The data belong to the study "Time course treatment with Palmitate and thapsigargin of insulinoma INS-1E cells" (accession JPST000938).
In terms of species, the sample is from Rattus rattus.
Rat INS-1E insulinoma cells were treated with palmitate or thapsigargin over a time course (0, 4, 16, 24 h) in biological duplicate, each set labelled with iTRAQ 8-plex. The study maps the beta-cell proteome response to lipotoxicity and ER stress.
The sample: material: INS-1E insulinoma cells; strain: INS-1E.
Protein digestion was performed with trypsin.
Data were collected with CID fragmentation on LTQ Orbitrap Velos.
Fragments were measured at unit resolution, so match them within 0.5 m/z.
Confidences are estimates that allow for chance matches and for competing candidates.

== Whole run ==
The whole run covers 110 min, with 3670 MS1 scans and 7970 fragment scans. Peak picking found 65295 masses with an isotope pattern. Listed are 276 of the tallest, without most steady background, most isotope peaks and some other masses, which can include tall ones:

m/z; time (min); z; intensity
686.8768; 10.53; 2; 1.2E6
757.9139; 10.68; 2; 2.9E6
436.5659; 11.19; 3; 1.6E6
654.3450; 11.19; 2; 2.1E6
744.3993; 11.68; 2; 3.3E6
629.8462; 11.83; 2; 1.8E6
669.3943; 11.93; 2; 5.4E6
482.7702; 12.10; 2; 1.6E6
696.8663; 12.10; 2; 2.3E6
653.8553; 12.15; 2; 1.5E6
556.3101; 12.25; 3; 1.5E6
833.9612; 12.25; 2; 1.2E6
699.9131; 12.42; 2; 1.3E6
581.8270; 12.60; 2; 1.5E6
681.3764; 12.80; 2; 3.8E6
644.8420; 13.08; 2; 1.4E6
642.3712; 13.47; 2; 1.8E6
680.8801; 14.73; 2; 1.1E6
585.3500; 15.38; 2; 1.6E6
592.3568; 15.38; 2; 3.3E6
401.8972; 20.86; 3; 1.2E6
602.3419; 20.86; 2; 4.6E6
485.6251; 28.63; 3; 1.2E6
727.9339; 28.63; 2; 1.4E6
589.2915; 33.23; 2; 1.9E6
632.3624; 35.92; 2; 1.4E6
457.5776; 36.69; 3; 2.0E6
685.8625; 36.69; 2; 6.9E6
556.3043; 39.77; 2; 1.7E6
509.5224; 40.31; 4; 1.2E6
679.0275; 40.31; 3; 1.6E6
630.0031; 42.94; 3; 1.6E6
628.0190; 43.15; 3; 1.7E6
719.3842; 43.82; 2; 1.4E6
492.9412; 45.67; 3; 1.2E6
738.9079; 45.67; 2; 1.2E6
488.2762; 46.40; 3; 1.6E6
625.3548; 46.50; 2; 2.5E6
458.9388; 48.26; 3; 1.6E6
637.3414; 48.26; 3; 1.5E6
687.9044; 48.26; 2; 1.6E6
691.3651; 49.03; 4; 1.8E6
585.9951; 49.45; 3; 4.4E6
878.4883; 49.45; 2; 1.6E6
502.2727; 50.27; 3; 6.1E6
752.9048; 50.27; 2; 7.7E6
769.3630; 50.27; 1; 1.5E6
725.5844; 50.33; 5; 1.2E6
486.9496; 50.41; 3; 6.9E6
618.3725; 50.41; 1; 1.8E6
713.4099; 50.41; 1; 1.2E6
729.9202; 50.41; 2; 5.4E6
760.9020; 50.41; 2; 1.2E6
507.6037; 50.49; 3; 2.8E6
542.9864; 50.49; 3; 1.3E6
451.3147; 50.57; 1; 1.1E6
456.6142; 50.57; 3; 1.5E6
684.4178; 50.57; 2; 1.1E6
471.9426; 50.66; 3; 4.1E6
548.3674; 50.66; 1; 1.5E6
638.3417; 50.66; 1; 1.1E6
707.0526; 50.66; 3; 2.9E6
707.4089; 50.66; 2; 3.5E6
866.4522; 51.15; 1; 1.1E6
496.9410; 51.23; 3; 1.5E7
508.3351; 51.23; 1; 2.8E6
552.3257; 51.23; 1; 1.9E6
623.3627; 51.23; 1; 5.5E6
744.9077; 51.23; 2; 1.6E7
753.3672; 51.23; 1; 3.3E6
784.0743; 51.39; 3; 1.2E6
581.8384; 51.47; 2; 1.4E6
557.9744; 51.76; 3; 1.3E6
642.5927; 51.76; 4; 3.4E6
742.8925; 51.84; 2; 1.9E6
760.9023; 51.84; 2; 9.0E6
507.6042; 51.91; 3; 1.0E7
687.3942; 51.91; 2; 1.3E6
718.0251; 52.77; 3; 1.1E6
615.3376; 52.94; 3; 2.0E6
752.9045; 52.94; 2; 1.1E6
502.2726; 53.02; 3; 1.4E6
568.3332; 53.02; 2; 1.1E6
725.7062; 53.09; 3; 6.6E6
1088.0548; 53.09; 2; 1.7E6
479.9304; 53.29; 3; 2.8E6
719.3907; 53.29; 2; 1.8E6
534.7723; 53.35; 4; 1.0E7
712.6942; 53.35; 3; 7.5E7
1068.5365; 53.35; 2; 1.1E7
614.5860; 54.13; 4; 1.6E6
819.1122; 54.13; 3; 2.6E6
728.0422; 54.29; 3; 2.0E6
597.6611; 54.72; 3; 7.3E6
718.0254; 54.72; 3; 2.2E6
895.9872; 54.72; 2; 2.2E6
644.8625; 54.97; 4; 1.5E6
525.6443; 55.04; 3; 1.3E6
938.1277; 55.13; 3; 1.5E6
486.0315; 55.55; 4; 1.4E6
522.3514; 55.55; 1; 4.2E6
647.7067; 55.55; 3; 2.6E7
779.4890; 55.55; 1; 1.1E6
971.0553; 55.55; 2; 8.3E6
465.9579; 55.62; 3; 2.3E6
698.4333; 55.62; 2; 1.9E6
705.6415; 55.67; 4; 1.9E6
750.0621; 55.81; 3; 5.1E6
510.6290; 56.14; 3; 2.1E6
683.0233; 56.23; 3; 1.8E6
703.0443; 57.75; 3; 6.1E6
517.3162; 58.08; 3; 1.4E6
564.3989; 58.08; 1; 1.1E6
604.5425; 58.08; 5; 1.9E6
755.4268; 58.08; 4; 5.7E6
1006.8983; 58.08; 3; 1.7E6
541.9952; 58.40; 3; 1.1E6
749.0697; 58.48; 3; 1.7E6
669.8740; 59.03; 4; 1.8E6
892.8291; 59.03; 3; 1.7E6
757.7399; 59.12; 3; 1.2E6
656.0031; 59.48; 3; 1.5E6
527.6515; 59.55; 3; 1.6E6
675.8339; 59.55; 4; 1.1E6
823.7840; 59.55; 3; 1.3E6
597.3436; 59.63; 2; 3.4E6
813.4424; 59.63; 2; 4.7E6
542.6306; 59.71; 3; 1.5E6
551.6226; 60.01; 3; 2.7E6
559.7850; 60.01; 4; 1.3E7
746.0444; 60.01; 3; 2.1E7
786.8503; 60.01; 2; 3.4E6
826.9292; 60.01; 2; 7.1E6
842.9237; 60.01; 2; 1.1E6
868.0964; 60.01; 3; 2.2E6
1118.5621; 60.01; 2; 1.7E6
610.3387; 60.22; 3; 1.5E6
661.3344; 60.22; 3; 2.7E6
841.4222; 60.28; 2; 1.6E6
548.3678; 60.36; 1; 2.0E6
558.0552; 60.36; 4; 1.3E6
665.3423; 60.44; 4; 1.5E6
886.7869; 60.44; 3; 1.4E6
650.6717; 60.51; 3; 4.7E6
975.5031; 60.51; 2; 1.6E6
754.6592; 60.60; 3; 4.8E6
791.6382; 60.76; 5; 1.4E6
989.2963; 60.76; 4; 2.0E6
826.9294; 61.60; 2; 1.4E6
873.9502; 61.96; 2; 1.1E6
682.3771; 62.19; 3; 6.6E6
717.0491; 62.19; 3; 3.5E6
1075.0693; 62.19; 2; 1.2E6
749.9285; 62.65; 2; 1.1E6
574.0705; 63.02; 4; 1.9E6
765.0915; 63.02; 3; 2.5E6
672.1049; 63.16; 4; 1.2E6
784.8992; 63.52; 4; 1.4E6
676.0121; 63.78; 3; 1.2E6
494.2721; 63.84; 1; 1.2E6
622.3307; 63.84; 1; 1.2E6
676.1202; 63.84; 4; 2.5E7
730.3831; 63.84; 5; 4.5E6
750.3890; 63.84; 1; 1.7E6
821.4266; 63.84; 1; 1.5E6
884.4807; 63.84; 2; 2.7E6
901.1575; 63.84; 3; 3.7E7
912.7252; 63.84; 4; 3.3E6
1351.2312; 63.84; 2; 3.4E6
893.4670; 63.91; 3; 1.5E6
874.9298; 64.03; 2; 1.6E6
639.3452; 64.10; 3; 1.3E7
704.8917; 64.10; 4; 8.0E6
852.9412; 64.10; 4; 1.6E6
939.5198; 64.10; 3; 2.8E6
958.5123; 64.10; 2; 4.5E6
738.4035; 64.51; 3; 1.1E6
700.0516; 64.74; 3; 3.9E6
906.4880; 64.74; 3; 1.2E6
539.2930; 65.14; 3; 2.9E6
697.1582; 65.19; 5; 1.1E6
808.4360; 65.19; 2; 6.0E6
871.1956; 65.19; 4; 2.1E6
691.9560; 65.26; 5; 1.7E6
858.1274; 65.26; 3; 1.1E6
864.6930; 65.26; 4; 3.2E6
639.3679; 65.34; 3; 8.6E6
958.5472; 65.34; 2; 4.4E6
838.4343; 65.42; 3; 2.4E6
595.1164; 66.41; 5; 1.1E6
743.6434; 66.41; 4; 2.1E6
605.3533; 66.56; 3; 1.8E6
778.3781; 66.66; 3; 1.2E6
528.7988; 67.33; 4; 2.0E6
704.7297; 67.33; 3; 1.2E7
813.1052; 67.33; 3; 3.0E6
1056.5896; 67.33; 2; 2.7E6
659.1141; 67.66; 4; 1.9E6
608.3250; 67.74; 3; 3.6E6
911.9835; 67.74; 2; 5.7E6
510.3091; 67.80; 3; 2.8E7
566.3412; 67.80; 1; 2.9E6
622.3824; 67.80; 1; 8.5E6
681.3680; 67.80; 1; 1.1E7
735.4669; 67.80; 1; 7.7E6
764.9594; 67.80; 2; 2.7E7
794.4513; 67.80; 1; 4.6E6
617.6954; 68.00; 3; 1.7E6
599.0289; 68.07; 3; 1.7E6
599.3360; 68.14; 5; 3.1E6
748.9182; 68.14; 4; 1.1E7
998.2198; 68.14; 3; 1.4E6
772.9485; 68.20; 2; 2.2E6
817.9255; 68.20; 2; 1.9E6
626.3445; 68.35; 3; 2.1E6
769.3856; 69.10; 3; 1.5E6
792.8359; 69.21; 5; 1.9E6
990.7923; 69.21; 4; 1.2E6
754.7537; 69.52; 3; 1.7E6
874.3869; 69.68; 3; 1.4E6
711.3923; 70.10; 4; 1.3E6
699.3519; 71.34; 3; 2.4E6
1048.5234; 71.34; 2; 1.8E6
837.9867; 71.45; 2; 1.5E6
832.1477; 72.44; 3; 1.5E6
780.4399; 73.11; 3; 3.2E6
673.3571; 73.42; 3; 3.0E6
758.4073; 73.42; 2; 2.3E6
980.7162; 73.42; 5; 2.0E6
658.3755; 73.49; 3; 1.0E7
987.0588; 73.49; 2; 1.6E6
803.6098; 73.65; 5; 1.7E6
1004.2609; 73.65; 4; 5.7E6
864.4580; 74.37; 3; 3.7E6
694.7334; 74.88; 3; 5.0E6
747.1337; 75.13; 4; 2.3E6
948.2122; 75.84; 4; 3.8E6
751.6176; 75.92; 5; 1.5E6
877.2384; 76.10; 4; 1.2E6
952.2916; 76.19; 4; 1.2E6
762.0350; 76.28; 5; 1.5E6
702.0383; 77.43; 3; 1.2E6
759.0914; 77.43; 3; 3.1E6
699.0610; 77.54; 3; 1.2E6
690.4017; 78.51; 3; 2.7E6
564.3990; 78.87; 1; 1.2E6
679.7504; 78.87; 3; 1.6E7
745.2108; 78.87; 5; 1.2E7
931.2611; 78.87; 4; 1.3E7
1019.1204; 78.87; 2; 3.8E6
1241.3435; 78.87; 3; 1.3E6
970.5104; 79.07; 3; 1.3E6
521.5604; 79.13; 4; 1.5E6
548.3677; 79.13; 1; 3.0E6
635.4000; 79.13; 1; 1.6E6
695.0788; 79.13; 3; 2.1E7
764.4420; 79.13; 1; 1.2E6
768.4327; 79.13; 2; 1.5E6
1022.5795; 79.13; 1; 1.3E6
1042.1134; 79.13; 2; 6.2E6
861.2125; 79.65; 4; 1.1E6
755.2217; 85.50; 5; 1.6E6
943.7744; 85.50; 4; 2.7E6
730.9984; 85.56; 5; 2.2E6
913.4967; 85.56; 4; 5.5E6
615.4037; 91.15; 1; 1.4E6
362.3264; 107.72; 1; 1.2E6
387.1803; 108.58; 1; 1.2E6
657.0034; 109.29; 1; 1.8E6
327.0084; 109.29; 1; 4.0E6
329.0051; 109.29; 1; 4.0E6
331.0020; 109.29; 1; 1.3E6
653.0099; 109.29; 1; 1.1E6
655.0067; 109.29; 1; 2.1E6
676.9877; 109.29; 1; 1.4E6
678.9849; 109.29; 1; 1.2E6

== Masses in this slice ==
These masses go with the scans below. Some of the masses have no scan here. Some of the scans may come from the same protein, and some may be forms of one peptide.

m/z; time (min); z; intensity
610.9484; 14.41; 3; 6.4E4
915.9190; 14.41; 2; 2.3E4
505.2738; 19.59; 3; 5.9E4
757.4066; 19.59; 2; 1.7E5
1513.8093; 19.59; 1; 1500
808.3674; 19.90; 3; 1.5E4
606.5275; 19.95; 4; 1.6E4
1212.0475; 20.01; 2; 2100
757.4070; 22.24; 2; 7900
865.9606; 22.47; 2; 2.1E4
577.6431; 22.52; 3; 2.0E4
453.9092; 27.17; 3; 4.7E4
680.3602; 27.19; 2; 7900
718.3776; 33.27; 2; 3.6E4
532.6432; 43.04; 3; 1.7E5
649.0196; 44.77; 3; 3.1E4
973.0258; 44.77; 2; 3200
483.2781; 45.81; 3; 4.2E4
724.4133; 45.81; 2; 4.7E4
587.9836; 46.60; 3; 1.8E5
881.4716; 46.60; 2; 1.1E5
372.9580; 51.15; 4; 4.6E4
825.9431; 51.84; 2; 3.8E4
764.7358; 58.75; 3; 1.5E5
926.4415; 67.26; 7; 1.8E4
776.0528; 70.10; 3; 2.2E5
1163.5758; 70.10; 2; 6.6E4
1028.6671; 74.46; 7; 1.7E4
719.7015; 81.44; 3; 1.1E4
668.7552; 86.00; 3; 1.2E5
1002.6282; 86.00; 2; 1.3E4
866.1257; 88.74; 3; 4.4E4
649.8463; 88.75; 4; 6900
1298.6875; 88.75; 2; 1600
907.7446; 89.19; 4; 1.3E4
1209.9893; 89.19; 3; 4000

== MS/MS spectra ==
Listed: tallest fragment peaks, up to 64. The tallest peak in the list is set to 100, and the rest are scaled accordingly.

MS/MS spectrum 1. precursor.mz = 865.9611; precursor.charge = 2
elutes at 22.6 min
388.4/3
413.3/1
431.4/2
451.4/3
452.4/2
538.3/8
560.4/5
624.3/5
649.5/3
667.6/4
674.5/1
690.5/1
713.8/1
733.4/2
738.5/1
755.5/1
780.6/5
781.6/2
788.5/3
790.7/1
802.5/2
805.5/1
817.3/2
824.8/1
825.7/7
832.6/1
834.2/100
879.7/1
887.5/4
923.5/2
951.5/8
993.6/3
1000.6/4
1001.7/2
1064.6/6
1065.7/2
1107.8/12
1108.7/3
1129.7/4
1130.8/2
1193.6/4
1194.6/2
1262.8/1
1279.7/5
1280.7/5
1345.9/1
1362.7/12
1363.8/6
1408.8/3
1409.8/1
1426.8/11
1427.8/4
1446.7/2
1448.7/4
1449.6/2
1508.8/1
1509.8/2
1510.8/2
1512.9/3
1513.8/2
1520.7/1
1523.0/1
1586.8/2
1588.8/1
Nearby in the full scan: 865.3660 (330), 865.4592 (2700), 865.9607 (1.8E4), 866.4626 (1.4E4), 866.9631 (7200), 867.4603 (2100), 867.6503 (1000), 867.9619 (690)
Putative peptide: [iTRAQ8plex]-M[Oxidation]GDNNVIESK[iTRAQ8plex]
Estimated probability: 99%
From: Dynactin subunit 6 (Dctn6, A0A8I5Y4I3, Rattus norvegicus)
Peak identities:
451.4 y1
538.3 y2
624.3 b3
649.5 y3-H2O
667.6 y3
780.6 y4
781.6 y4 isotope
951.5 b6
993.6 y6
1064.6 b7
1065.7 b7 isotope
1107.8 y7
1108.7 y7 isotope
1193.6 b8
1194.6 b8 isotope
1279.7 y9
1280.7 b9

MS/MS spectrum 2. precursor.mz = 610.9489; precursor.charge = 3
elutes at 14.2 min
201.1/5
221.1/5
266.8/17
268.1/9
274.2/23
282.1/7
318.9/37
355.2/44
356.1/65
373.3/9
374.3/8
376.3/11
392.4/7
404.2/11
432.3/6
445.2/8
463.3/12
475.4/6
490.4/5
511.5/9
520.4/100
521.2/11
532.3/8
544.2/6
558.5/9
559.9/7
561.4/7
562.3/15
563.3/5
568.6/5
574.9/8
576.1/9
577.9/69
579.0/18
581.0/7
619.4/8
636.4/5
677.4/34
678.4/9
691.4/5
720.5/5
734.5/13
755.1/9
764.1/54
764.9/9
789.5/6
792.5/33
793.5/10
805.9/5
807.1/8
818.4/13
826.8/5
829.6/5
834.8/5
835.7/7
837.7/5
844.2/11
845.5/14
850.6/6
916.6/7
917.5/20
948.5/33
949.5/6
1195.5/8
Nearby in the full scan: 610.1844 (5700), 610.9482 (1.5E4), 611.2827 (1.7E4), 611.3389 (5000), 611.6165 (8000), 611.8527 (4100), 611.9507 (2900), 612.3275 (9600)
Putative peptide: [iTRAQ8plex]-SAVDDC[Carbamidomethyl]QDSW[Dioxidation]RR
Estimated probability: 85%
From: 6-phosphogluconate dehydrogenase, decarboxylating (Pgd, P85968, Rattus norvegicus)
Peak identities:
318.9 y4++
376.3 y5++
392.4 b1
445.2 b2-H2O
463.3 b2
511.5 y7-H2O++
520.4 y7++
562.3 b3
563.3 b3 isotope
577.9 y8++
619.4 y4-NH3
636.4 y4
677.4 b4
678.4 b4 isotope
720.5 y11++
734.5 y5-NH3
792.5 b5
793.5 b5 isotope
1195.5 b8

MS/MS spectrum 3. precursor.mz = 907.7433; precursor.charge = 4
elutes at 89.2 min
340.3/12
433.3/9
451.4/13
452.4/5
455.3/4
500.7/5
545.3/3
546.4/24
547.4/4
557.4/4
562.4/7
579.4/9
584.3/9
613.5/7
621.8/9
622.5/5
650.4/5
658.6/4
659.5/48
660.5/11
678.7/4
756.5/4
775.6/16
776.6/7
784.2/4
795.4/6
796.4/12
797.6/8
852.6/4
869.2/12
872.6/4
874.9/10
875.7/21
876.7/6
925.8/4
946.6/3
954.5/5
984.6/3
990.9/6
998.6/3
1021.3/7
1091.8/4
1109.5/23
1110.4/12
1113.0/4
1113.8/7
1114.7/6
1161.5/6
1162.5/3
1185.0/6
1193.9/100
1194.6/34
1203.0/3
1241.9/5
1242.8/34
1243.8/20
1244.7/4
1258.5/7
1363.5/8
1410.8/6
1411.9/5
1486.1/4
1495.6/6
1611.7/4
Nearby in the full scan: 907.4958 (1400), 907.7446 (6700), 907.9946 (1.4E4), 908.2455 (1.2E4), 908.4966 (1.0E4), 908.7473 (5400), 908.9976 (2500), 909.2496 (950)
Putative peptide: [iTRAQ8plex]-QILPFPLEPAPTLGLFSNYSTM[Oxidation]DPVQK[iTRAQ8plex]
Estimated probability: 99%
From: Zfp385a protein (Zfp385a, B2RYC6, Rattus norvegicus)
Peak identities:
433.3 b1
451.4 y1
452.4 y1 isotope
546.4 b2
547.4 b2 isotope
562.4 y2-NH3
579.4 y2
613.5 y8++
621.8 b8++
659.5 b3
660.5 b3 isotope
756.5 b4
775.6 y4
776.6 y4 isotope
795.4 y11++
852.6 b13-H2O++
869.2 y12++
872.6 y5-H2O
875.7 a5
946.6 b15++
1109.5 y17++
1113.8 b7
1114.7 b7 isotope
1193.9 y19++
1242.8 b8
1243.8 b8 isotope
1258.5 y20++
1363.5 y22++
1410.8 b10
1411.9 b10 isotope

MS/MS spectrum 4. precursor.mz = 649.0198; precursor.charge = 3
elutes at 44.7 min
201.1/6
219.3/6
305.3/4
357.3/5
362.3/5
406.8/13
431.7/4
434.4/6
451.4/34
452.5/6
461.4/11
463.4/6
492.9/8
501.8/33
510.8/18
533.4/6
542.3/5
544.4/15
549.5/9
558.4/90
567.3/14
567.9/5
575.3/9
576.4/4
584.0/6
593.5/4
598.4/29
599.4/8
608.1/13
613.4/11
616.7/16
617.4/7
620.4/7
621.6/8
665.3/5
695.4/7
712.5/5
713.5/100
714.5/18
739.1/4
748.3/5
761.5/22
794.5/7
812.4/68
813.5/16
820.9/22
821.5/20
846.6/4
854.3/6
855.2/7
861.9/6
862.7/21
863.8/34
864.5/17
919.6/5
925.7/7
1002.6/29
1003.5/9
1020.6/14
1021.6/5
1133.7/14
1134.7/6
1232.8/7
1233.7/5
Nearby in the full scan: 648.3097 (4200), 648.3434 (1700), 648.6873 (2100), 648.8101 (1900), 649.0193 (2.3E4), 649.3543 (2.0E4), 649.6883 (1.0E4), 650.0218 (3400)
Putative peptide: [iTRAQ8plex]-GVNGETGTLVDM[Oxidation]K[iTRAQ8plex]
Estimated probability: 99%
From: T-complex protein 1 subunit gamma (Cct3, Q6P502, Rattus norvegicus)
Peak identities:
357.3 y3++
362.3 b1
406.8 y4++
431.7 b6++
434.4 y1-NH3
451.4 y1
452.5 y1 isotope
461.4 b2
463.4 y5++
501.8 b8-H2O++
510.8 b8++
533.4 y7-H2O++
542.3 y7++
558.4 b9-H2O++ or b3-NH3
567.3 b9++
575.3 b3
576.4 b3 isotope
584.0 y8-H2O++
598.4 y2
599.4 y2 isotope
608.1 b10-H2O++
616.7 b10++
695.4 y3-H2O
713.5 y3
714.5 y3 isotope
739.1 b12-H2O++
761.5 b5
794.5 y4-H2O
812.4 y4
813.5 y4 isotope
919.6 b7
925.7 y5
1002.6 b8-H2O
1003.5 b8-H2O isotope
1020.6 b8
1021.6 b8 isotope
1133.7 b9
1134.7 b9 isotope
1232.8 b10
1233.7 b10 isotope

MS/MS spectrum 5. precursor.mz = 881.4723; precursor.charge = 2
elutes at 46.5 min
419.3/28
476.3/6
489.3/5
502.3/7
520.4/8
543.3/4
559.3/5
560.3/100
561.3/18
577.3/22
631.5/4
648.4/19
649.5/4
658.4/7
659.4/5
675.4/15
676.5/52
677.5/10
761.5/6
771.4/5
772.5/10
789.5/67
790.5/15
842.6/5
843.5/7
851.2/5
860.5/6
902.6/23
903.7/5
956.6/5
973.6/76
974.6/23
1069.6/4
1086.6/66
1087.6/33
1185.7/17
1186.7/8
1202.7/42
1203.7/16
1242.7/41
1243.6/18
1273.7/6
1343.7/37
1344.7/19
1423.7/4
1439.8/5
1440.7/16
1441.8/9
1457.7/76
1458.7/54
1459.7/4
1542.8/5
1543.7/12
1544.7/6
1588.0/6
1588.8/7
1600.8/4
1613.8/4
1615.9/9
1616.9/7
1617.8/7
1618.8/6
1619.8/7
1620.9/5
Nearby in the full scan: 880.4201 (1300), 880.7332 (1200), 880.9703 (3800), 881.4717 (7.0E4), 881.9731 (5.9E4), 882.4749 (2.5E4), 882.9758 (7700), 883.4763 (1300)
Putative peptide: [iTRAQ8plex]-NTGVILANDANAER
Estimated probability: 99%
From: Nucleolar protein 1 (Nop2, D4ACW1, Rattus norvegicus)
Peak identities:
419.3 b1
489.3 y4
502.3 b2-H2O
520.4 b2
543.3 y5-NH3
559.3 b3-H2O
560.3 y5
561.3 y5 isotope
577.3 b3
648.4 a4
675.4 y6
676.5 b4
677.5 b4 isotope
761.5 a5
772.5 b5-NH3
789.5 b5 or y7
843.5 y8-NH3
860.5 y8
902.6 b6
903.7 b6 isotope
956.6 b7-NH3
973.6 b7 or y9
1086.6 y10
1185.7 y11
1186.7 y11 isotope
1202.7 b9
1203.7 b9 isotope
1242.7 y12
1243.6 y12 isotope
1273.7 b10
1343.7 y13
1344.7 y13 isotope
1440.7 b12-H2O
1588.0 b13
1588.8 b13 isotope

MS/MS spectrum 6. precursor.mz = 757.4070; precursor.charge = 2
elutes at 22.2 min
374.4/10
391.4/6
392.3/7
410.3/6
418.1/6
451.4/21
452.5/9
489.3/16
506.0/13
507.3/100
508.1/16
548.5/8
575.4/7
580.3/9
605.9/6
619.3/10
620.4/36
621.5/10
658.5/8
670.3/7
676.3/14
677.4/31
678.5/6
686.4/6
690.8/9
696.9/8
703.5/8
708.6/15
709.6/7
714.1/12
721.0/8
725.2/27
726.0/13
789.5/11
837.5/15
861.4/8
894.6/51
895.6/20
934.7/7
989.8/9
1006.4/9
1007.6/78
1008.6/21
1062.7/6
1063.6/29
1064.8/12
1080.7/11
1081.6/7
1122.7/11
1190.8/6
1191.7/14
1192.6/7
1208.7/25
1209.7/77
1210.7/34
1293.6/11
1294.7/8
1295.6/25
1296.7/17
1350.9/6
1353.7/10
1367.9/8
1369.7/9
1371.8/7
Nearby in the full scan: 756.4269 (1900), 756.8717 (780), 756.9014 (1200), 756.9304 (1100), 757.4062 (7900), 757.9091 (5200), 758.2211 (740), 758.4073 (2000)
Putative peptide: [iTRAQ8plex]-SDLGPC[Carbamidomethyl]EK[iTRAQ8plex]
Estimated probability: 99%
From: Luc7-like protein (Luc7l3, D3ZFB2, Rattus norvegicus)
Peak identities:
392.3 b1
410.3 y4-H2O++
451.4 y1
452.5 y1 isotope
489.3 b2-H2O
507.3 b2
508.1 b2 isotope
580.3 y2
620.4 b3
621.5 b3 isotope
677.4 b4
678.5 b4 isotope
837.5 y4
894.6 y5
895.6 y5 isotope
1007.6 y6
1008.6 y6 isotope
1063.6 b7
1064.8 b7 isotope
1122.7 y7

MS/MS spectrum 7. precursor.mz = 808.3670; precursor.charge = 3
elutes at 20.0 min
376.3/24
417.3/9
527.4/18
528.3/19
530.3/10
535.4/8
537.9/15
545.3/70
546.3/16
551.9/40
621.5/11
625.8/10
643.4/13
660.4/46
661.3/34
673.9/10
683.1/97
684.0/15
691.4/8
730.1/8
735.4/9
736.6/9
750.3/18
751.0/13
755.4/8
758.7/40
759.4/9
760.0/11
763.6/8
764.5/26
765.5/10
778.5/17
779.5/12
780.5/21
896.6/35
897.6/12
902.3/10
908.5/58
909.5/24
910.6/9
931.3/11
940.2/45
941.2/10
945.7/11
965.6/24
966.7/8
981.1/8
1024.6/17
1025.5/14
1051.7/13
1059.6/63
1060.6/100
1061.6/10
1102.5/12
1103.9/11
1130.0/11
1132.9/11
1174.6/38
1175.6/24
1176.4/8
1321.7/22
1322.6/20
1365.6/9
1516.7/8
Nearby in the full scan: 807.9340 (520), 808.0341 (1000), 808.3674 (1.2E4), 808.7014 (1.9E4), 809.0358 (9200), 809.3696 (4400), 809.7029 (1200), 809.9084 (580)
Putative peptide: [iTRAQ8plex]-ASASGDDGHFDYVHDQNQR
Estimated probability: 99%
From: Band 4.1-like protein 4B (Epb41l4b, B2RYE5, Rattus norvegicus)
Peak identities:
376.3 b1
417.3 y3
527.4 y4-H2O
530.3 y8++
545.3 y4
546.3 y4 isotope
551.9 b9++
621.5 b4
660.4 y5
673.9 b11-H2O++
683.1 b11++
730.1 y11++
755.4 b12-H2O++
758.7 y12++
764.5 b12++
896.6 y7
897.6 y7 isotope
902.3 y15++
908.5 b7
909.5 b7 isotope
940.2 b15++
945.7 y16++
965.6 b8
966.7 b8 isotope
981.1 y17++
1024.6 y18++
1059.6 y8
1102.5 b9
1174.6 y9
1175.6 y9 isotope
1321.7 y10
1322.6 y10 isotope

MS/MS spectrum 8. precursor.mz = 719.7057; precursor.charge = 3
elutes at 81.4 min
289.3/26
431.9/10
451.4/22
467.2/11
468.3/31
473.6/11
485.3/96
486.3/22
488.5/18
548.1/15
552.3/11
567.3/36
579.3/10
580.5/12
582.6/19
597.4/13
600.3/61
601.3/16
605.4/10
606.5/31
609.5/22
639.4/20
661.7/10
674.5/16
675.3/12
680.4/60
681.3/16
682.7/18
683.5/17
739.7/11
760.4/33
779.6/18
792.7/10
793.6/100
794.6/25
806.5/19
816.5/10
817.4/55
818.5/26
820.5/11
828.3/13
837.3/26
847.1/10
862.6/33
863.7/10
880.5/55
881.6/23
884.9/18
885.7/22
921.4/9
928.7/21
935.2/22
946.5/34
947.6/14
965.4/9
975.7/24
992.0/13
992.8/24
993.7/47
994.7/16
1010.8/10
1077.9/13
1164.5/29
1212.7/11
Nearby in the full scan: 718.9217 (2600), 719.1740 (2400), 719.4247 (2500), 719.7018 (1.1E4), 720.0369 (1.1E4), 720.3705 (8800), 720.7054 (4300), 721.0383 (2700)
Putative peptide: [iTRAQ8plex]-YVLLSIW[Dioxidation]EGC[Carbamidomethyl]DPVNR
Estimated probability: 90%
From: Prolyl endopeptidase (Prep, O70196, Rattus norvegicus)
Peak identities:
289.3 y2
468.3 b1
485.3 y4
486.3 y4 isotope
567.3 b2
597.4 b7-H2O++
600.3 y5
601.3 y5 isotope
606.5 b7++
639.4 y10++
680.4 b3
681.3 b3 isotope
739.7 y12++
760.4 y6
779.6 b10++
793.6 b4
794.6 b4 isotope
817.4 y7
818.5 y7 isotope
862.6 b5-H2O
863.7 b5-H2O isotope
880.5 b5
881.6 b5 isotope
885.7 b12++
935.2 b13++
946.5 y8
947.6 y8 isotope
992.0 b14++
993.7 b6
994.7 b6 isotope
1164.5 y9

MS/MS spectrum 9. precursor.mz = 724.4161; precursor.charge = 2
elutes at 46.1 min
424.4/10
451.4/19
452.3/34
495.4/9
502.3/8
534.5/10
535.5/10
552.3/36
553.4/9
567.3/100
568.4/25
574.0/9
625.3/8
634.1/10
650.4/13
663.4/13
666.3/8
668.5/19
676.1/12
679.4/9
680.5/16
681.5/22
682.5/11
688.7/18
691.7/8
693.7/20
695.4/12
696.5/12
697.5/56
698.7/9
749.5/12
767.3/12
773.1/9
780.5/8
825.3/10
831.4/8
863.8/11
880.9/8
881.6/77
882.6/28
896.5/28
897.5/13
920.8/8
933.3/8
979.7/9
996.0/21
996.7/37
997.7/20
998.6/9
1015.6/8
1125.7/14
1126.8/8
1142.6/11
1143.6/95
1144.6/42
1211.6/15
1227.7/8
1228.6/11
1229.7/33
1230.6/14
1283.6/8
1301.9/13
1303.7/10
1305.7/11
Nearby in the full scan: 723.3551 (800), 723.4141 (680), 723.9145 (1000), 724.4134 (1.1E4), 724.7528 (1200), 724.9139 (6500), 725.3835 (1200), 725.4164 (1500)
Putative peptide: [iTRAQ8plex]-FDTVETK[iTRAQ8plex]
Estimated probability: 99%
From: Endoplasmic reticulum oxidoreductase 1 beta (Ero1b, A0A8I6A3H1, Rattus norvegicus)
Peak identities:
424.4 a1
451.4 y1
452.3 b1
534.5 y2-H2O
552.3 y2
553.4 y2 isotope
567.3 b2
568.4 b2 isotope
650.4 b3-H2O
663.4 y3-H2O
668.5 b3
681.5 y3
682.5 y3 isotope
749.5 b4-H2O
780.5 y4
881.6 y5
882.6 y5 isotope
896.5 b5
897.5 b5 isotope
996.7 y6

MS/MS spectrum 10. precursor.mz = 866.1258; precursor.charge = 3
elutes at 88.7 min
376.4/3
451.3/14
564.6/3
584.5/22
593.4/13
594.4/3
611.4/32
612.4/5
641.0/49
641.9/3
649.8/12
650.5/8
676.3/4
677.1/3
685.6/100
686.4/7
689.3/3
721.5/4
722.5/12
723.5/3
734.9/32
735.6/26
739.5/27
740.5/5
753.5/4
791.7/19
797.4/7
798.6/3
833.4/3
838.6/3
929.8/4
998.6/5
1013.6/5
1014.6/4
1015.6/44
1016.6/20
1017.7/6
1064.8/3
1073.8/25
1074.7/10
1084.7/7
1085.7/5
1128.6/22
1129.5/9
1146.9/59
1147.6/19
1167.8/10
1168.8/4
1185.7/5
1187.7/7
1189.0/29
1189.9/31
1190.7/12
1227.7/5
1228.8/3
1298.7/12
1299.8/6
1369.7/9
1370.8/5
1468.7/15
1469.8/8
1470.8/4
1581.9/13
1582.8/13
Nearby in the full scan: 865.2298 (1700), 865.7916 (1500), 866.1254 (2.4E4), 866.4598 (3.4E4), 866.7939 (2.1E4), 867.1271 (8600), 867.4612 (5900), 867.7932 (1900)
Putative peptide: [iTRAQ8plex]-AGGFNDFATLAVIFEQC[Carbamidomethyl]K[iTRAQ8plex]
Estimated probability: 99%
From: Probable ATP-dependent RNA helicase DHX40 (Dhx40, Q5XI69, Rattus norvegicus)
Peak identities:
376.4 b1
451.3 y1
584.5 b9-H2O++
593.4 b9++ or y2-H2O
611.4 y2
612.4 y2 isotope
641.0 b10-H2O++
649.8 b10++ or y8++
685.6 b11++
721.5 y3-H2O
722.5 y3-NH3
723.5 y3-NH3 isotope
734.9 b12++
739.5 y3
740.5 y3 isotope
791.7 b13++
929.8 b15++
998.6 y5-NH3
1013.6 b7
1015.6 y5
1016.6 y5 isotope
1064.8 b17-H2O++
1073.8 b17++ or y16-H2O++
1084.7 b8
1085.7 b8 isotope
1128.6 y6
1129.5 y6 isotope
1185.7 b9
1227.7 y7
1228.8 y7 isotope
1298.7 y8 or b10
1369.7 b11
1370.8 b11 isotope
1468.7 b12
1469.8 b12 isotope
1581.9 b13
1582.8 b13 isotope

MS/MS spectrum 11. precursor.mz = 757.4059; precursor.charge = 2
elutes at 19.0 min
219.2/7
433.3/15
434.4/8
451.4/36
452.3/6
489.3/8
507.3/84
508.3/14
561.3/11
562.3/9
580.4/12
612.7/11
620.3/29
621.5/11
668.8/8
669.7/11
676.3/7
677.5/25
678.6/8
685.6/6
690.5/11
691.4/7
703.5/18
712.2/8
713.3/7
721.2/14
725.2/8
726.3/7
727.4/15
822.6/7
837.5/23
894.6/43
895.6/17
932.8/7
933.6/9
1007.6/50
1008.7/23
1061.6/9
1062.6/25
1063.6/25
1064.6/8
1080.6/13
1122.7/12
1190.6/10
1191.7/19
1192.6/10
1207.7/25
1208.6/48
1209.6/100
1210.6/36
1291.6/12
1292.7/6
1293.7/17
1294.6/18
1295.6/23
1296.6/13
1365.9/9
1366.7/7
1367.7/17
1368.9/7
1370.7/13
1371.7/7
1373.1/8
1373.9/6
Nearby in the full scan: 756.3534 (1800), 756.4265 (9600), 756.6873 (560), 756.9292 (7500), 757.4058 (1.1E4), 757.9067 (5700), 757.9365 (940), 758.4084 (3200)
Same precursor as scan 6, but 3 min earlier. Recurring here: scan 6's b4, b7, y1, y2, y4, y5, y6 and y7.
Putative peptide: [iTRAQ8plex]-SDLGPC[Carbamidomethyl]EK[iTRAQ8plex]
Estimated probability: 99%
From: Luc7-like protein (Luc7l3, D3ZFB2, Rattus norvegicus)
Peak identities:
433.3 y1-H2O
451.4 y1
452.3 y1 isotope
489.3 b2-H2O
507.3 b2
508.3 b2 isotope
580.4 y2
620.3 b3
621.5 b3 isotope
677.5 b4
678.6 b4 isotope
837.5 y4
894.6 y5
895.6 y5 isotope
1007.6 y6
1008.7 y6 isotope
1063.6 b7
1064.6 b7 isotope
1122.7 y7

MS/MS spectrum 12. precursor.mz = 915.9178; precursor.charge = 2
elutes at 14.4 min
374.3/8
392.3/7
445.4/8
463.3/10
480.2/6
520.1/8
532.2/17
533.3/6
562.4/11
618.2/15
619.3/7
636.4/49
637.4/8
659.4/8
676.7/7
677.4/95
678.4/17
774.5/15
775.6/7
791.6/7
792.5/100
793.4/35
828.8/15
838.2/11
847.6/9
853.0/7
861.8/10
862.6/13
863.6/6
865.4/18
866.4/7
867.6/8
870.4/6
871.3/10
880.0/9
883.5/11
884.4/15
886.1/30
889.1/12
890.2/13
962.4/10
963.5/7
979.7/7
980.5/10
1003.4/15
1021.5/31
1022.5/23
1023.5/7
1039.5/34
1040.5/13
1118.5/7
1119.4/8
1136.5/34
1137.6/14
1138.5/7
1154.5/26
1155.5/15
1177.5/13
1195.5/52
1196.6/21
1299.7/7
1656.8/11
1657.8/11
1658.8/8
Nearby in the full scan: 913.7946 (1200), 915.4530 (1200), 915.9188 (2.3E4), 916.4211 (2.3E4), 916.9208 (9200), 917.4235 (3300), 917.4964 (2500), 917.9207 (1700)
Same neutral mass as scan 2, in a different charge state and at about the same time. Shared peaks include that scan's b1, b2, b3, b4, b5, b8 and y4.
Putative peptide: [iTRAQ8plex]-SAVDDC[Carbamidomethyl]QDSW[Dioxidation]RR
Estimated probability: 85%
From: 6-phosphogluconate dehydrogenase, decarboxylating (Pgd, P85968, Rattus norvegicus)
Peak identities:
392.3 b1
445.4 b2-H2O
463.3 b2
532.2 y3-NH3
533.3 y3-NH3 isotope
562.4 b3
636.4 y4
637.4 y4 isotope
659.4 b4-H2O
677.4 b4
678.4 b4 isotope
774.5 b5-H2O
775.6 b5-H2O isotope
792.5 b5
793.4 b5 isotope
1039.5 y7
1040.5 y7 isotope
1136.5 y8-H2O
1137.6 y8-H2O isotope
1154.5 y8
1155.5 y8 isotope
1177.5 b8-H2O
1195.5 b8
1196.6 b8 isotope
1656.8 b11
1657.8 b11 isotope

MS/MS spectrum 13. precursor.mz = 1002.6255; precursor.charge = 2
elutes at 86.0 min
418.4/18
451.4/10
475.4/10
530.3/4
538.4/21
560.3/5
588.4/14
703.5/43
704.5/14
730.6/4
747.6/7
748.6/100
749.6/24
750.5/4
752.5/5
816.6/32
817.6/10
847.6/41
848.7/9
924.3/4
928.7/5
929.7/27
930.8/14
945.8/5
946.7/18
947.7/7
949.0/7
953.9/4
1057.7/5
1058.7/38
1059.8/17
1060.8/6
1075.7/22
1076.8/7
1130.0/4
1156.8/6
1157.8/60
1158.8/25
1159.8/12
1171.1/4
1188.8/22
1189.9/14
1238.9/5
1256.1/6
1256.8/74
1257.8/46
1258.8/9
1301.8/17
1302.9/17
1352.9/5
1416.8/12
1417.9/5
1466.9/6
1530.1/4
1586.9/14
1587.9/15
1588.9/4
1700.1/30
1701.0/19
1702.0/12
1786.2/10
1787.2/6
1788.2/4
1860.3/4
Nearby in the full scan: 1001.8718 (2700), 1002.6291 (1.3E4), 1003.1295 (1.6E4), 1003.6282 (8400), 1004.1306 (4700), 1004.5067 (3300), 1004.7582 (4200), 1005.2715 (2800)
Putative peptide: [iTRAQ8plex]-LGLDILEVVPISK[iTRAQ8plex]
Estimated probability: 99%
From: Probable ATP-dependent RNA helicase DHX40 (Dhx40, Q5XI69, Rattus norvegicus)
Peak identities:
418.4 b1
451.4 y1
475.4 b2
538.4 y2
588.4 b3
703.5 b4
704.5 b4 isotope
730.6 y4-H2O
748.6 y4
749.6 y4 isotope
816.6 b5
817.6 b5 isotope
847.6 y5
848.7 y5 isotope
928.7 y6-H2O
929.7 b6
930.8 b6 isotope
946.7 y6
947.7 y6 isotope
1057.7 y7-H2O
1058.7 b7
1059.8 b7 isotope
1075.7 y7
1076.8 y7 isotope
1157.8 b8
1158.8 b8 isotope
1188.8 y8
1189.9 y8 isotope
1238.9 b9-H2O
1256.8 b9
1257.8 b9 isotope
1301.8 y9
1416.8 y10
1417.9 y10 isotope
1466.9 b11
1530.1 y11
1586.9 y12
1587.9 y12 isotope

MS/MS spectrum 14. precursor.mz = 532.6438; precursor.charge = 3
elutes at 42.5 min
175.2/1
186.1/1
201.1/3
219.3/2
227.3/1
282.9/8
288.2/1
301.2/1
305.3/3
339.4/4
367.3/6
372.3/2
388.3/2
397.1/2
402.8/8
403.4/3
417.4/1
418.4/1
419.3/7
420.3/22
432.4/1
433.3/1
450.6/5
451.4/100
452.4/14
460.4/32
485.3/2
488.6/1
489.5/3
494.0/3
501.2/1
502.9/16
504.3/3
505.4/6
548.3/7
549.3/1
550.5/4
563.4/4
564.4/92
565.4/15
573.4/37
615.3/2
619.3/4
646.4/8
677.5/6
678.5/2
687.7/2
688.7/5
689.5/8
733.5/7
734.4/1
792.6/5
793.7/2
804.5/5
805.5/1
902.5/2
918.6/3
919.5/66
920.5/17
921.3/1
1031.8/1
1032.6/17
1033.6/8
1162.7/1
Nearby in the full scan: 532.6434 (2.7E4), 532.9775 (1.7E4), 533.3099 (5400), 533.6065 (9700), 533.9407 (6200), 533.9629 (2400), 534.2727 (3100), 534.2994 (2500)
Putative peptide: [iTRAQ8plex]-NEANADILK[iTRAQ8plex]
Estimated probability: 99%
From: RELT-like 1 (Rell1, A0A8I6AI49, Rattus norvegicus)
Peak identities:
282.9 y2++
339.4 y3++
367.3 b4++
402.8 b5++
419.3 b1
451.4 y1
452.4 y1 isotope
460.4 b6++
489.5 y6++
548.3 b2
549.3 b2 isotope
564.4 y2
565.4 y2 isotope
573.4 b8++
619.3 b3
677.5 y3
678.5 y3 isotope
733.5 b4
734.4 b4 isotope
792.6 y4
793.7 y4 isotope
804.5 b5
805.5 b5 isotope
919.5 b6
920.5 b6 isotope
1032.6 b7
1033.6 b7 isotope

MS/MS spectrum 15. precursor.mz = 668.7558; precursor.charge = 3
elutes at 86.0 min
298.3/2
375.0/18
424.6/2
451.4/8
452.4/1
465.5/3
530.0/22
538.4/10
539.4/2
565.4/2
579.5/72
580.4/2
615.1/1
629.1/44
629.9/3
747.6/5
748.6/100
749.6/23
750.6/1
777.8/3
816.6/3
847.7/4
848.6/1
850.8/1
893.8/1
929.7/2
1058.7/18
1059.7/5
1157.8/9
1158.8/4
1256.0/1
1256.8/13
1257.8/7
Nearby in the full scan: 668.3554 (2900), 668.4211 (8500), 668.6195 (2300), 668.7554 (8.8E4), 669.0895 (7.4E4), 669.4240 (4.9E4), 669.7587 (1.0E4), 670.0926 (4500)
Same neutral mass as scan 13, at another charge and at about the same time. The peaks in common include scan 13's b5, b6, b7, b8, b9, y1, y4 and y5.
Putative peptide: [iTRAQ8plex]-LGLDILEVVPISK[iTRAQ8plex]
Estimated probability: 99%
From: Probable ATP-dependent RNA helicase DHX40 (Dhx40, Q5XI69, Rattus norvegicus)
Peak identities:
375.0 y4++
424.6 y5++
451.4 y1
452.4 y1 isotope
538.4 y2 or y7++
579.5 b8++
629.1 b9++
748.6 y4
749.6 y4 isotope
777.8 b12++
816.6 b5
847.7 y5
848.6 y5 isotope
929.7 b6
1058.7 b7
1059.7 b7 isotope
1157.8 b8
1158.8 b8 isotope
1256.8 b9
1257.8 b9 isotope

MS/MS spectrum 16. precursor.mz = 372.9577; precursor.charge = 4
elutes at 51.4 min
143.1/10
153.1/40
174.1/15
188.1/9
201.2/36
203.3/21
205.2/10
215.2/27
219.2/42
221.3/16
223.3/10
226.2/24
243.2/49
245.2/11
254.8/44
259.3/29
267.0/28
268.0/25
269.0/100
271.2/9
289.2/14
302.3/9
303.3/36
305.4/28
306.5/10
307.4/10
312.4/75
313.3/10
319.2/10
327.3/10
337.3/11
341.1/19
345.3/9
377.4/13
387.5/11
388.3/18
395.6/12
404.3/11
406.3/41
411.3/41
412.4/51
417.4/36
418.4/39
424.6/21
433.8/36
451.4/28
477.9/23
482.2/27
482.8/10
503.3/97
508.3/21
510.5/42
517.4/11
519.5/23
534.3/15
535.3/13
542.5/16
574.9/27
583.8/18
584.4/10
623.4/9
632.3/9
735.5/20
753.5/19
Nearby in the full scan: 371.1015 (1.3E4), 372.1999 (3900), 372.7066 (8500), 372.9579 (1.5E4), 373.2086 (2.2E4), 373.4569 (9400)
Putative peptide: none found

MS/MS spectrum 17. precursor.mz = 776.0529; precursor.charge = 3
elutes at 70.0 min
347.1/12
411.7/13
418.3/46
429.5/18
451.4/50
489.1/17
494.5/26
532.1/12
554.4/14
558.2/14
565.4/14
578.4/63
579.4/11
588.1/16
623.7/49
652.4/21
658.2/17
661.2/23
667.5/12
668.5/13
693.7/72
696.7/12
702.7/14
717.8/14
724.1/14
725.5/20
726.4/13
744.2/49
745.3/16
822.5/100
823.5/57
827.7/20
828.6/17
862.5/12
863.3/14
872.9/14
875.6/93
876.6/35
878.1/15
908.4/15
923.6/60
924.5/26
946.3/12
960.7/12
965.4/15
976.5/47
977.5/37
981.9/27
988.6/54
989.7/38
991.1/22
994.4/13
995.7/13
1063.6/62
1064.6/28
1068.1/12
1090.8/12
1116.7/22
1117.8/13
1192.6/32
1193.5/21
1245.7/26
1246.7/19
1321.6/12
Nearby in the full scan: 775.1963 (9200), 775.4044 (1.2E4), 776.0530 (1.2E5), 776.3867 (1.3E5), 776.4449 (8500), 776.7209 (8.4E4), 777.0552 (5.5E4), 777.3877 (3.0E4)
Putative peptide: [iTRAQ8plex]-LC[Carbamidomethyl]PSLLQESATPC[Carbamidomethyl]AFGDR
Estimated probability: 99%
From: tRNA-dihydrouridine(47) synthase [NAD(P)(+)]-like (Dus3l, Q3KRC5, Rattus norvegicus)
Peak identities:
347.1 y3
411.7 y7++
418.3 b1
565.4 y5
578.4 b2
579.4 b2 isotope
693.7 b10-H2O++
702.7 b10++
725.5 y6
744.2 b11-H2O++
822.5 y7
823.5 y7 isotope
923.6 y8
924.5 y8 isotope
960.7 a6
988.6 b6
989.7 b6 isotope
994.4 y9
1116.7 b7
1117.8 b7 isotope
1245.7 b8
1246.7 b8 isotope
1321.6 y12-NH3

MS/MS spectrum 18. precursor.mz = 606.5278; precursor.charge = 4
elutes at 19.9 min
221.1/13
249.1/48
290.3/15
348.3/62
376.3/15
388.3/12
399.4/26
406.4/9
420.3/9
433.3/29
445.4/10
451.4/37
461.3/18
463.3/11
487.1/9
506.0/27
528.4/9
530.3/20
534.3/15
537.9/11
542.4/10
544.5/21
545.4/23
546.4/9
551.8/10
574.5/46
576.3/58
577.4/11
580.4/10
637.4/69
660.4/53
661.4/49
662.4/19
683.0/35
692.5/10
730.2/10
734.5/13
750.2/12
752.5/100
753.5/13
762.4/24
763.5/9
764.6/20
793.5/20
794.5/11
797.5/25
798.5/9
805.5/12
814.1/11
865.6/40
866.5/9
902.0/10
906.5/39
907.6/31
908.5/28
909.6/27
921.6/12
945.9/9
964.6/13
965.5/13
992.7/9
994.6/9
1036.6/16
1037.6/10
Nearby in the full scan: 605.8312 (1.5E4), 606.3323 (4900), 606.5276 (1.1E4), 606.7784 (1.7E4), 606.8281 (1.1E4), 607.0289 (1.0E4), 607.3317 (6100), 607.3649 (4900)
The same neutral mass as scan 7, at another charge and at about the same time. Recurring here: that scan's b9++, b11++, b12++, y4, y5, y8++, y11++ and y15++.
Putative peptide: [iTRAQ8plex]-ASASGDDGHFDYVHDQNQR
Estimated probability: 99%
From: Band 4.1-like protein 4B (Epb41l4b, B2RYE5, Rattus norvegicus)
Peak identities:
348.3 a1
376.3 b1
445.4 b2-H2O
463.3 b2
530.3 y8++
534.3 b3
545.4 y4
546.4 y4 isotope
551.8 b9++
660.4 y5
683.0 b11++
730.2 y11++
764.6 b12++
793.5 b6
794.5 b6 isotope
797.5 y6
798.5 y6 isotope
814.1 b13++
902.0 y15++
965.5 b8

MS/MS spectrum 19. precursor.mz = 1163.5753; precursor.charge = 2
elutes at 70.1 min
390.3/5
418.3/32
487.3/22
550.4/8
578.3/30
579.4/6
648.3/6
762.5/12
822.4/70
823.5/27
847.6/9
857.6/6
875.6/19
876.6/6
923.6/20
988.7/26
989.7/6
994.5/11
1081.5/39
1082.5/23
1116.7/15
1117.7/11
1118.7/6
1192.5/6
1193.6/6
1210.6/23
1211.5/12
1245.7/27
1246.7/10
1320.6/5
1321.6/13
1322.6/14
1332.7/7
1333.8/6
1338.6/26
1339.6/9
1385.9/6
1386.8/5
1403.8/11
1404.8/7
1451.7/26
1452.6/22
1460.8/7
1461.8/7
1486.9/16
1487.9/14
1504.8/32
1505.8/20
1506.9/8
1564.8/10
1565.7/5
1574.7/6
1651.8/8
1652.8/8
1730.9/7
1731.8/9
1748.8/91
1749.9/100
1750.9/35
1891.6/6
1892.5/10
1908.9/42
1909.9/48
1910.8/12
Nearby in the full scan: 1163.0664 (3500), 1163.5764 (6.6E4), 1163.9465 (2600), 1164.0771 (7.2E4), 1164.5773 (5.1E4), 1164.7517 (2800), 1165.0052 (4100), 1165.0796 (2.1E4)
The same neutral mass as scan 17, at another charge and at about the same time. Recurring here: scan 17's b1, b2, b6, b7, b8, y7, y8 and y9.
Putative peptide: [iTRAQ8plex]-LC[Carbamidomethyl]PSLLQESATPC[Carbamidomethyl]AFGDR
Estimated probability: 99%
From: tRNA-dihydrouridine(47) synthase [NAD(P)(+)]-like (Dus3l, Q3KRC5, Rattus norvegicus)
Peak identities:
390.3 a1
418.3 b1
550.4 a2
578.3 b2
579.4 b2 isotope
762.5 b4
822.4 y7
823.5 y7 isotope
847.6 a5
857.6 b5-H2O
875.6 b5
876.6 b5 isotope
923.6 y8
988.7 b6
989.7 b6 isotope
994.5 y9
1081.5 y10
1082.5 y10 isotope
1116.7 b7
1117.7 b7 isotope
1192.5 y11-H2O
1210.6 y11
1211.5 y11 isotope
1245.7 b8
1246.7 b8 isotope
1320.6 y12-H2O
1321.6 y12-NH3
1332.7 b9
1333.8 b9 isotope
1338.6 y12
1339.6 y12 isotope
1385.9 b10-H2O
1403.8 b10
1404.8 b10 isotope
1451.7 y13
1452.6 y13 isotope
1486.9 b11-H2O
1487.9 b11-H2O isotope
1504.8 b11
1505.8 b11 isotope
1564.8 y14
1565.7 y14 isotope
1651.8 y15
1652.8 y15 isotope
1730.9 y16-H2O
1731.8 y16-NH3
1748.8 y16
1749.9 y16 isotope
1908.9 y17
1909.9 y17 isotope

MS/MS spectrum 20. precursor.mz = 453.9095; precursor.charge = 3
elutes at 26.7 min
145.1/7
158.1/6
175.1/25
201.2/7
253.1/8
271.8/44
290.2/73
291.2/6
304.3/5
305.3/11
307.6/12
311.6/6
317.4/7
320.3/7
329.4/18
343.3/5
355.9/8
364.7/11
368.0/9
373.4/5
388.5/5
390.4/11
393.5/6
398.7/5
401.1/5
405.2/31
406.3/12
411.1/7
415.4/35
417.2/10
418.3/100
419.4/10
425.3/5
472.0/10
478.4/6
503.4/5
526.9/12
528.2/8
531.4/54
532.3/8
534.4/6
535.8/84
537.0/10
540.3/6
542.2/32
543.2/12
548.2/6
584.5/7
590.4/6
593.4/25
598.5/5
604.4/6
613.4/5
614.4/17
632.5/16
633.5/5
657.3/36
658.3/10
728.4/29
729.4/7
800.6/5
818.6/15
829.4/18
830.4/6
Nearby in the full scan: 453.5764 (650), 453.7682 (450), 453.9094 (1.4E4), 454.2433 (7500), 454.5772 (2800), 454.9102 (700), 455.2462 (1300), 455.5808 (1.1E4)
Putative peptide: [iTRAQ8plex]-LLTADHDDR
Estimated probability: 99%
From: Prolyl endopeptidase (Prep, O70196, Rattus norvegicus)
Peak identities:
158.1 y1-NH3
175.1 y1
271.8 y4++
290.2 y2
329.4 y5++
364.7 y6++
390.4 a1
405.2 y3
406.3 y3 isotope
415.4 y7++
418.3 b1
419.4 b1 isotope
472.0 y8++
478.4 b6++
503.4 a2
526.9 b7-H2O++
531.4 b2
532.3 b2 isotope
535.8 b7++
542.2 y4
543.2 y4 isotope
593.4 b8++
614.4 b3-H2O
632.5 b3
633.5 b3 isotope
657.3 y5
658.3 y5 isotope
728.4 y6
729.4 y6 isotope
818.6 b5
829.4 y7
830.4 y7 isotope

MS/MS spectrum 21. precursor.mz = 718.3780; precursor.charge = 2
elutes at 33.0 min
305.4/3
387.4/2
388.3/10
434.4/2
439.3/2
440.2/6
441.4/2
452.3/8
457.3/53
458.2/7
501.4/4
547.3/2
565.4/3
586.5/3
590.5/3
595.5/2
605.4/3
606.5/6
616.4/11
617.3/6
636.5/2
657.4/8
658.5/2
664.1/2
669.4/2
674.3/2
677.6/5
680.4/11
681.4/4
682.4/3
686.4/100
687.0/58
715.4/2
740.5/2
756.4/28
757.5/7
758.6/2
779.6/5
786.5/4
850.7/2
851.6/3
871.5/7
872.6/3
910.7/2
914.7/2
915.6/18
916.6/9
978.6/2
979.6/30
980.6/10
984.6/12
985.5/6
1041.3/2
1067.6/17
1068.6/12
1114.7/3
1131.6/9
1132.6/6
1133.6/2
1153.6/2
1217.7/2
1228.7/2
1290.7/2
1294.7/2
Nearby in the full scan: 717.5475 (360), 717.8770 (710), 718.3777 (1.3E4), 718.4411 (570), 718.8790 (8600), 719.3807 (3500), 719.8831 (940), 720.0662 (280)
Putative peptide: [iTRAQ8plex]-M[Oxidation]IDVAEPGQR
Estimated probability: 99%
From: Pumilio homolog 1 (Pum1, A6ISP6, Rattus norvegicus)
Peak identities:
439.3 y4-H2O
440.2 y4-NH3
441.4 y4-NH3 isotope
452.3 b1
457.3 y4
458.2 y4 isotope
565.4 b2
657.4 y6
658.5 y6 isotope
680.4 b3
681.4 b3 isotope
756.4 y7
757.5 y7 isotope
871.5 y8
872.6 y8 isotope
979.6 b6
980.6 b6 isotope
984.6 y9
985.5 y9 isotope
1133.6 b8

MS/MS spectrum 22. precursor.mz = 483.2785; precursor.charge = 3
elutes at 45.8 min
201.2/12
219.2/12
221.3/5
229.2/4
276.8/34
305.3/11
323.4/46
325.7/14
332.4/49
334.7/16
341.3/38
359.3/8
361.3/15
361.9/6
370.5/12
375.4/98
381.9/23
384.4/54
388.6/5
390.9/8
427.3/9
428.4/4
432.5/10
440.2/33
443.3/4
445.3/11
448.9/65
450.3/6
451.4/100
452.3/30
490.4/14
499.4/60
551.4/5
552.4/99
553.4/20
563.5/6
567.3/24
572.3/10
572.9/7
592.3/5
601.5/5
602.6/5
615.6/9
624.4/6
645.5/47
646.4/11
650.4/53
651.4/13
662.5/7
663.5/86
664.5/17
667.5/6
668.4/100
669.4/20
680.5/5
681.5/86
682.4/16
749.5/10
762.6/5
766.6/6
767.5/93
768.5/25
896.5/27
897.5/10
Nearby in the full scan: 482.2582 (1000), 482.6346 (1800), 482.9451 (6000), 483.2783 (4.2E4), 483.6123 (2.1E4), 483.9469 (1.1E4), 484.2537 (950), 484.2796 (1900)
Same neutral mass as scan 9, in a different charge state and at about the same time. Shared peaks include that scan's b2, b3, b5, y1, y2 and y3.
Putative peptide: [iTRAQ8plex]-FDTVETK[iTRAQ8plex]
Estimated probability: 99%
From: Endoplasmic reticulum oxidoreductase 1 beta (Ero1b, A0A8I6A3H1, Rattus norvegicus)
Peak identities:
276.8 y2++
341.3 y3++
375.4 b4-H2O++
381.9 y4-H2O++
384.4 b4++
390.9 y4++
432.5 y5-H2O++
448.9 b5++
451.4 y1
552.4 y2
553.4 y2 isotope
567.3 b2
650.4 b3-H2O
651.4 b3-H2O isotope
668.4 b3
669.4 b3 isotope
681.5 y3
682.4 y3 isotope
749.5 b4-H2O
762.6 y4-H2O
767.5 b4
768.5 b4 isotope
896.5 b5
897.5 b5 isotope

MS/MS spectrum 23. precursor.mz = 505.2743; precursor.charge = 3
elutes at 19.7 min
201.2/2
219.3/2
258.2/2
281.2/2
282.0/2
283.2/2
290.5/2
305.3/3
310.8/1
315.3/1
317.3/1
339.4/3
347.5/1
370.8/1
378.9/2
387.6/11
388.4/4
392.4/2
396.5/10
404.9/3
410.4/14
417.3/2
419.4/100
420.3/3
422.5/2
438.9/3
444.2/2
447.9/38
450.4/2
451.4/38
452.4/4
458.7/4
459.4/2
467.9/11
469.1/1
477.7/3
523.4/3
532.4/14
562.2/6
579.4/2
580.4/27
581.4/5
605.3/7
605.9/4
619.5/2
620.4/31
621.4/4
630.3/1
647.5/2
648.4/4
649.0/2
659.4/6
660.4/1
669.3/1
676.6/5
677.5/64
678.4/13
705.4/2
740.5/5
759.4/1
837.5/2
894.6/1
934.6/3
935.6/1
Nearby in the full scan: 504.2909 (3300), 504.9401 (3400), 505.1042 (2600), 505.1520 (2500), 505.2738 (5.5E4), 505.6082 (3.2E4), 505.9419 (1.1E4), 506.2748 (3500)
The same neutral mass as scan 6, at another charge, but 2 min earlier. Recurring here: scan 6's b3, b4, y1, y2, y4 and y5.
Putative peptide: [iTRAQ8plex]-SDLGPC[Carbamidomethyl]EK[iTRAQ8plex]
Estimated probability: 99%
From: Luc7-like protein (Luc7l3, D3ZFB2, Rattus norvegicus)
Peak identities:
339.4 b4++
387.6 b5++
410.4 y4-H2O++
419.4 y4++
447.9 y5++
451.4 y1
452.4 y1 isotope
458.7 b6-H2O++
467.9 b6++
523.4 b7-H2O++
532.4 b7++
580.4 y2
581.4 y2 isotope
620.4 b3
621.4 b3 isotope
659.4 b4-H2O
660.4 b4-H2O isotope
677.5 b4
678.4 b4 isotope
740.5 y3
837.5 y4
894.6 y5
934.6 b6
935.6 b6 isotope

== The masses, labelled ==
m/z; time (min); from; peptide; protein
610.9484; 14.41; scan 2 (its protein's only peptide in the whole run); [iTRAQ8plex]-SAVDDC[Carbamidomethyl]QDSW[Dioxidation]RR; Pgd (rests on one peptide)
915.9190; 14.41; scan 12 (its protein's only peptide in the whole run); [iTRAQ8plex]-SAVDDC[Carbamidomethyl]QDSW[Dioxidation]RR; Pgd (rests on one peptide)
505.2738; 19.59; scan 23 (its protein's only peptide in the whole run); [iTRAQ8plex]-SDLGPC[Carbamidomethyl]EK[iTRAQ8plex]; Luc7l3 (rests on one peptide)
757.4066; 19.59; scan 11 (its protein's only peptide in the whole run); [iTRAQ8plex]-SDLGPC[Carbamidomethyl]EK[iTRAQ8plex]; Luc7l3 (rests on one peptide)
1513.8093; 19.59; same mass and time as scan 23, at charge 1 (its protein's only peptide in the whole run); [iTRAQ8plex]-SDLGPC[Carbamidomethyl]EK[iTRAQ8plex]; Luc7l3 (rests on one peptide)
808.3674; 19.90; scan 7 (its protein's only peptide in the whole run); [iTRAQ8plex]-ASASGDDGHFDYVHDQNQR; Epb41l4b (rests on one peptide)
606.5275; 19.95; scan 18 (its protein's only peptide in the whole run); [iTRAQ8plex]-ASASGDDGHFDYVHDQNQR; Epb41l4b (rests on one peptide)
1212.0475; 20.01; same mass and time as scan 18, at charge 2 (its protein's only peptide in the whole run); [iTRAQ8plex]-ASASGDDGHFDYVHDQNQR; Epb41l4b (rests on one peptide)
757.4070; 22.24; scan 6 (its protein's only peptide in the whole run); [iTRAQ8plex]-SDLGPC[Carbamidomethyl]EK[iTRAQ8plex]; Luc7l3 (rests on one peptide)
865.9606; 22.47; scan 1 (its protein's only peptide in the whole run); [iTRAQ8plex]-M[Oxidation]GDNNVIESK[iTRAQ8plex]; Dctn6 (rests on one peptide)
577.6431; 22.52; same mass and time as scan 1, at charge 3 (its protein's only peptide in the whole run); [iTRAQ8plex]-M[Oxidation]GDNNVIESK[iTRAQ8plex]; Dctn6 (rests on one peptide)
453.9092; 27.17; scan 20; [iTRAQ8plex]-LLTADHDDR; Prep
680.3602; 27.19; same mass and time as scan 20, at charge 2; [iTRAQ8plex]-LLTADHDDR; Prep
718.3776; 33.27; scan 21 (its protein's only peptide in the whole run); [iTRAQ8plex]-M[Oxidation]IDVAEPGQR; Pum1 (rests on one peptide)
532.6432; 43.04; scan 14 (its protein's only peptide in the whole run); [iTRAQ8plex]-NEANADILK[iTRAQ8plex]; Rell1 (rests on one peptide)
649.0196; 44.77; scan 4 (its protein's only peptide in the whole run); [iTRAQ8plex]-GVNGETGTLVDM[Oxidation]K[iTRAQ8plex]; Cct3 (rests on one peptide)
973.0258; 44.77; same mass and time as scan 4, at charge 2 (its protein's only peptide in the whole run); [iTRAQ8plex]-GVNGETGTLVDM[Oxidation]K[iTRAQ8plex]; Cct3 (rests on one peptide)
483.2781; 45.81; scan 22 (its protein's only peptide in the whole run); [iTRAQ8plex]-FDTVETK[iTRAQ8plex]; Ero1b (rests on one peptide)
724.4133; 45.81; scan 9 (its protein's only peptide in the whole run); [iTRAQ8plex]-FDTVETK[iTRAQ8plex]; Ero1b (rests on one peptide)
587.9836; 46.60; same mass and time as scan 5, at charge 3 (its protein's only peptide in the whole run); [iTRAQ8plex]-NTGVILANDANAER; Nop2 (rests on one peptide)
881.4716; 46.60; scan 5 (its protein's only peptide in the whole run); [iTRAQ8plex]-NTGVILANDANAER; Nop2 (rests on one peptide)
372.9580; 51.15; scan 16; unlabelled; -
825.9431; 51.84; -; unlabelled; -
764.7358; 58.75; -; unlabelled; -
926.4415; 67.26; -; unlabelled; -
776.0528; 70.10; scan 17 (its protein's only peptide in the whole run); [iTRAQ8plex]-LC[Carbamidomethyl]PSLLQESATPC[Carbamidomethyl]AFGDR; Dus3l (rests on one peptide)
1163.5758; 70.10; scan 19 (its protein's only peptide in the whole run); [iTRAQ8plex]-LC[Carbamidomethyl]PSLLQESATPC[Carbamidomethyl]AFGDR; Dus3l (rests on one peptide)
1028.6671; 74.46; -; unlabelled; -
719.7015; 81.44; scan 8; [iTRAQ8plex]-YVLLSIW[Dioxidation]EGC[Carbamidomethyl]DPVNR; Prep
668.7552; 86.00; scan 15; [iTRAQ8plex]-LGLDILEVVPISK[iTRAQ8plex]; Dhx40
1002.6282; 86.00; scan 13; [iTRAQ8plex]-LGLDILEVVPISK[iTRAQ8plex]; Dhx40
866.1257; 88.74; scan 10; [iTRAQ8plex]-AGGFNDFATLAVIFEQC[Carbamidomethyl]K[iTRAQ8plex]; Dhx40
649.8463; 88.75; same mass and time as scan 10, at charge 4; [iTRAQ8plex]-AGGFNDFATLAVIFEQC[Carbamidomethyl]K[iTRAQ8plex]; Dhx40
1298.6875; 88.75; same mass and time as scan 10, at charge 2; [iTRAQ8plex]-AGGFNDFATLAVIFEQC[Carbamidomethyl]K[iTRAQ8plex]; Dhx40
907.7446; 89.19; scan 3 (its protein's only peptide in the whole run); [iTRAQ8plex]-QILPFPLEPAPTLGLFSNYSTM[Oxidation]DPVQK[iTRAQ8plex]; Zfp385a (rests on one peptide)
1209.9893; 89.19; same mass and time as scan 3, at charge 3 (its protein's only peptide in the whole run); [iTRAQ8plex]-QILPFPLEPAPTLGLFSNYSTM[Oxidation]DPVQK[iTRAQ8plex]; Zfp385a (rests on one peptide)

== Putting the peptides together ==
- Scans 8 and 20: 2 peptides of Prolyl endopeptidase (Prep, O70196, Rattus norvegicus). These scans cover residues 246-260 and 635-643 of its 710 residues.
- Scans 10, 13 and 15: 2 peptides of Probable ATP-dependent RNA helicase DHX40 (Dhx40, Q5XI69, Rattus norvegicus). These scans cover residues 375-387 and 547-564 of its 779 residues.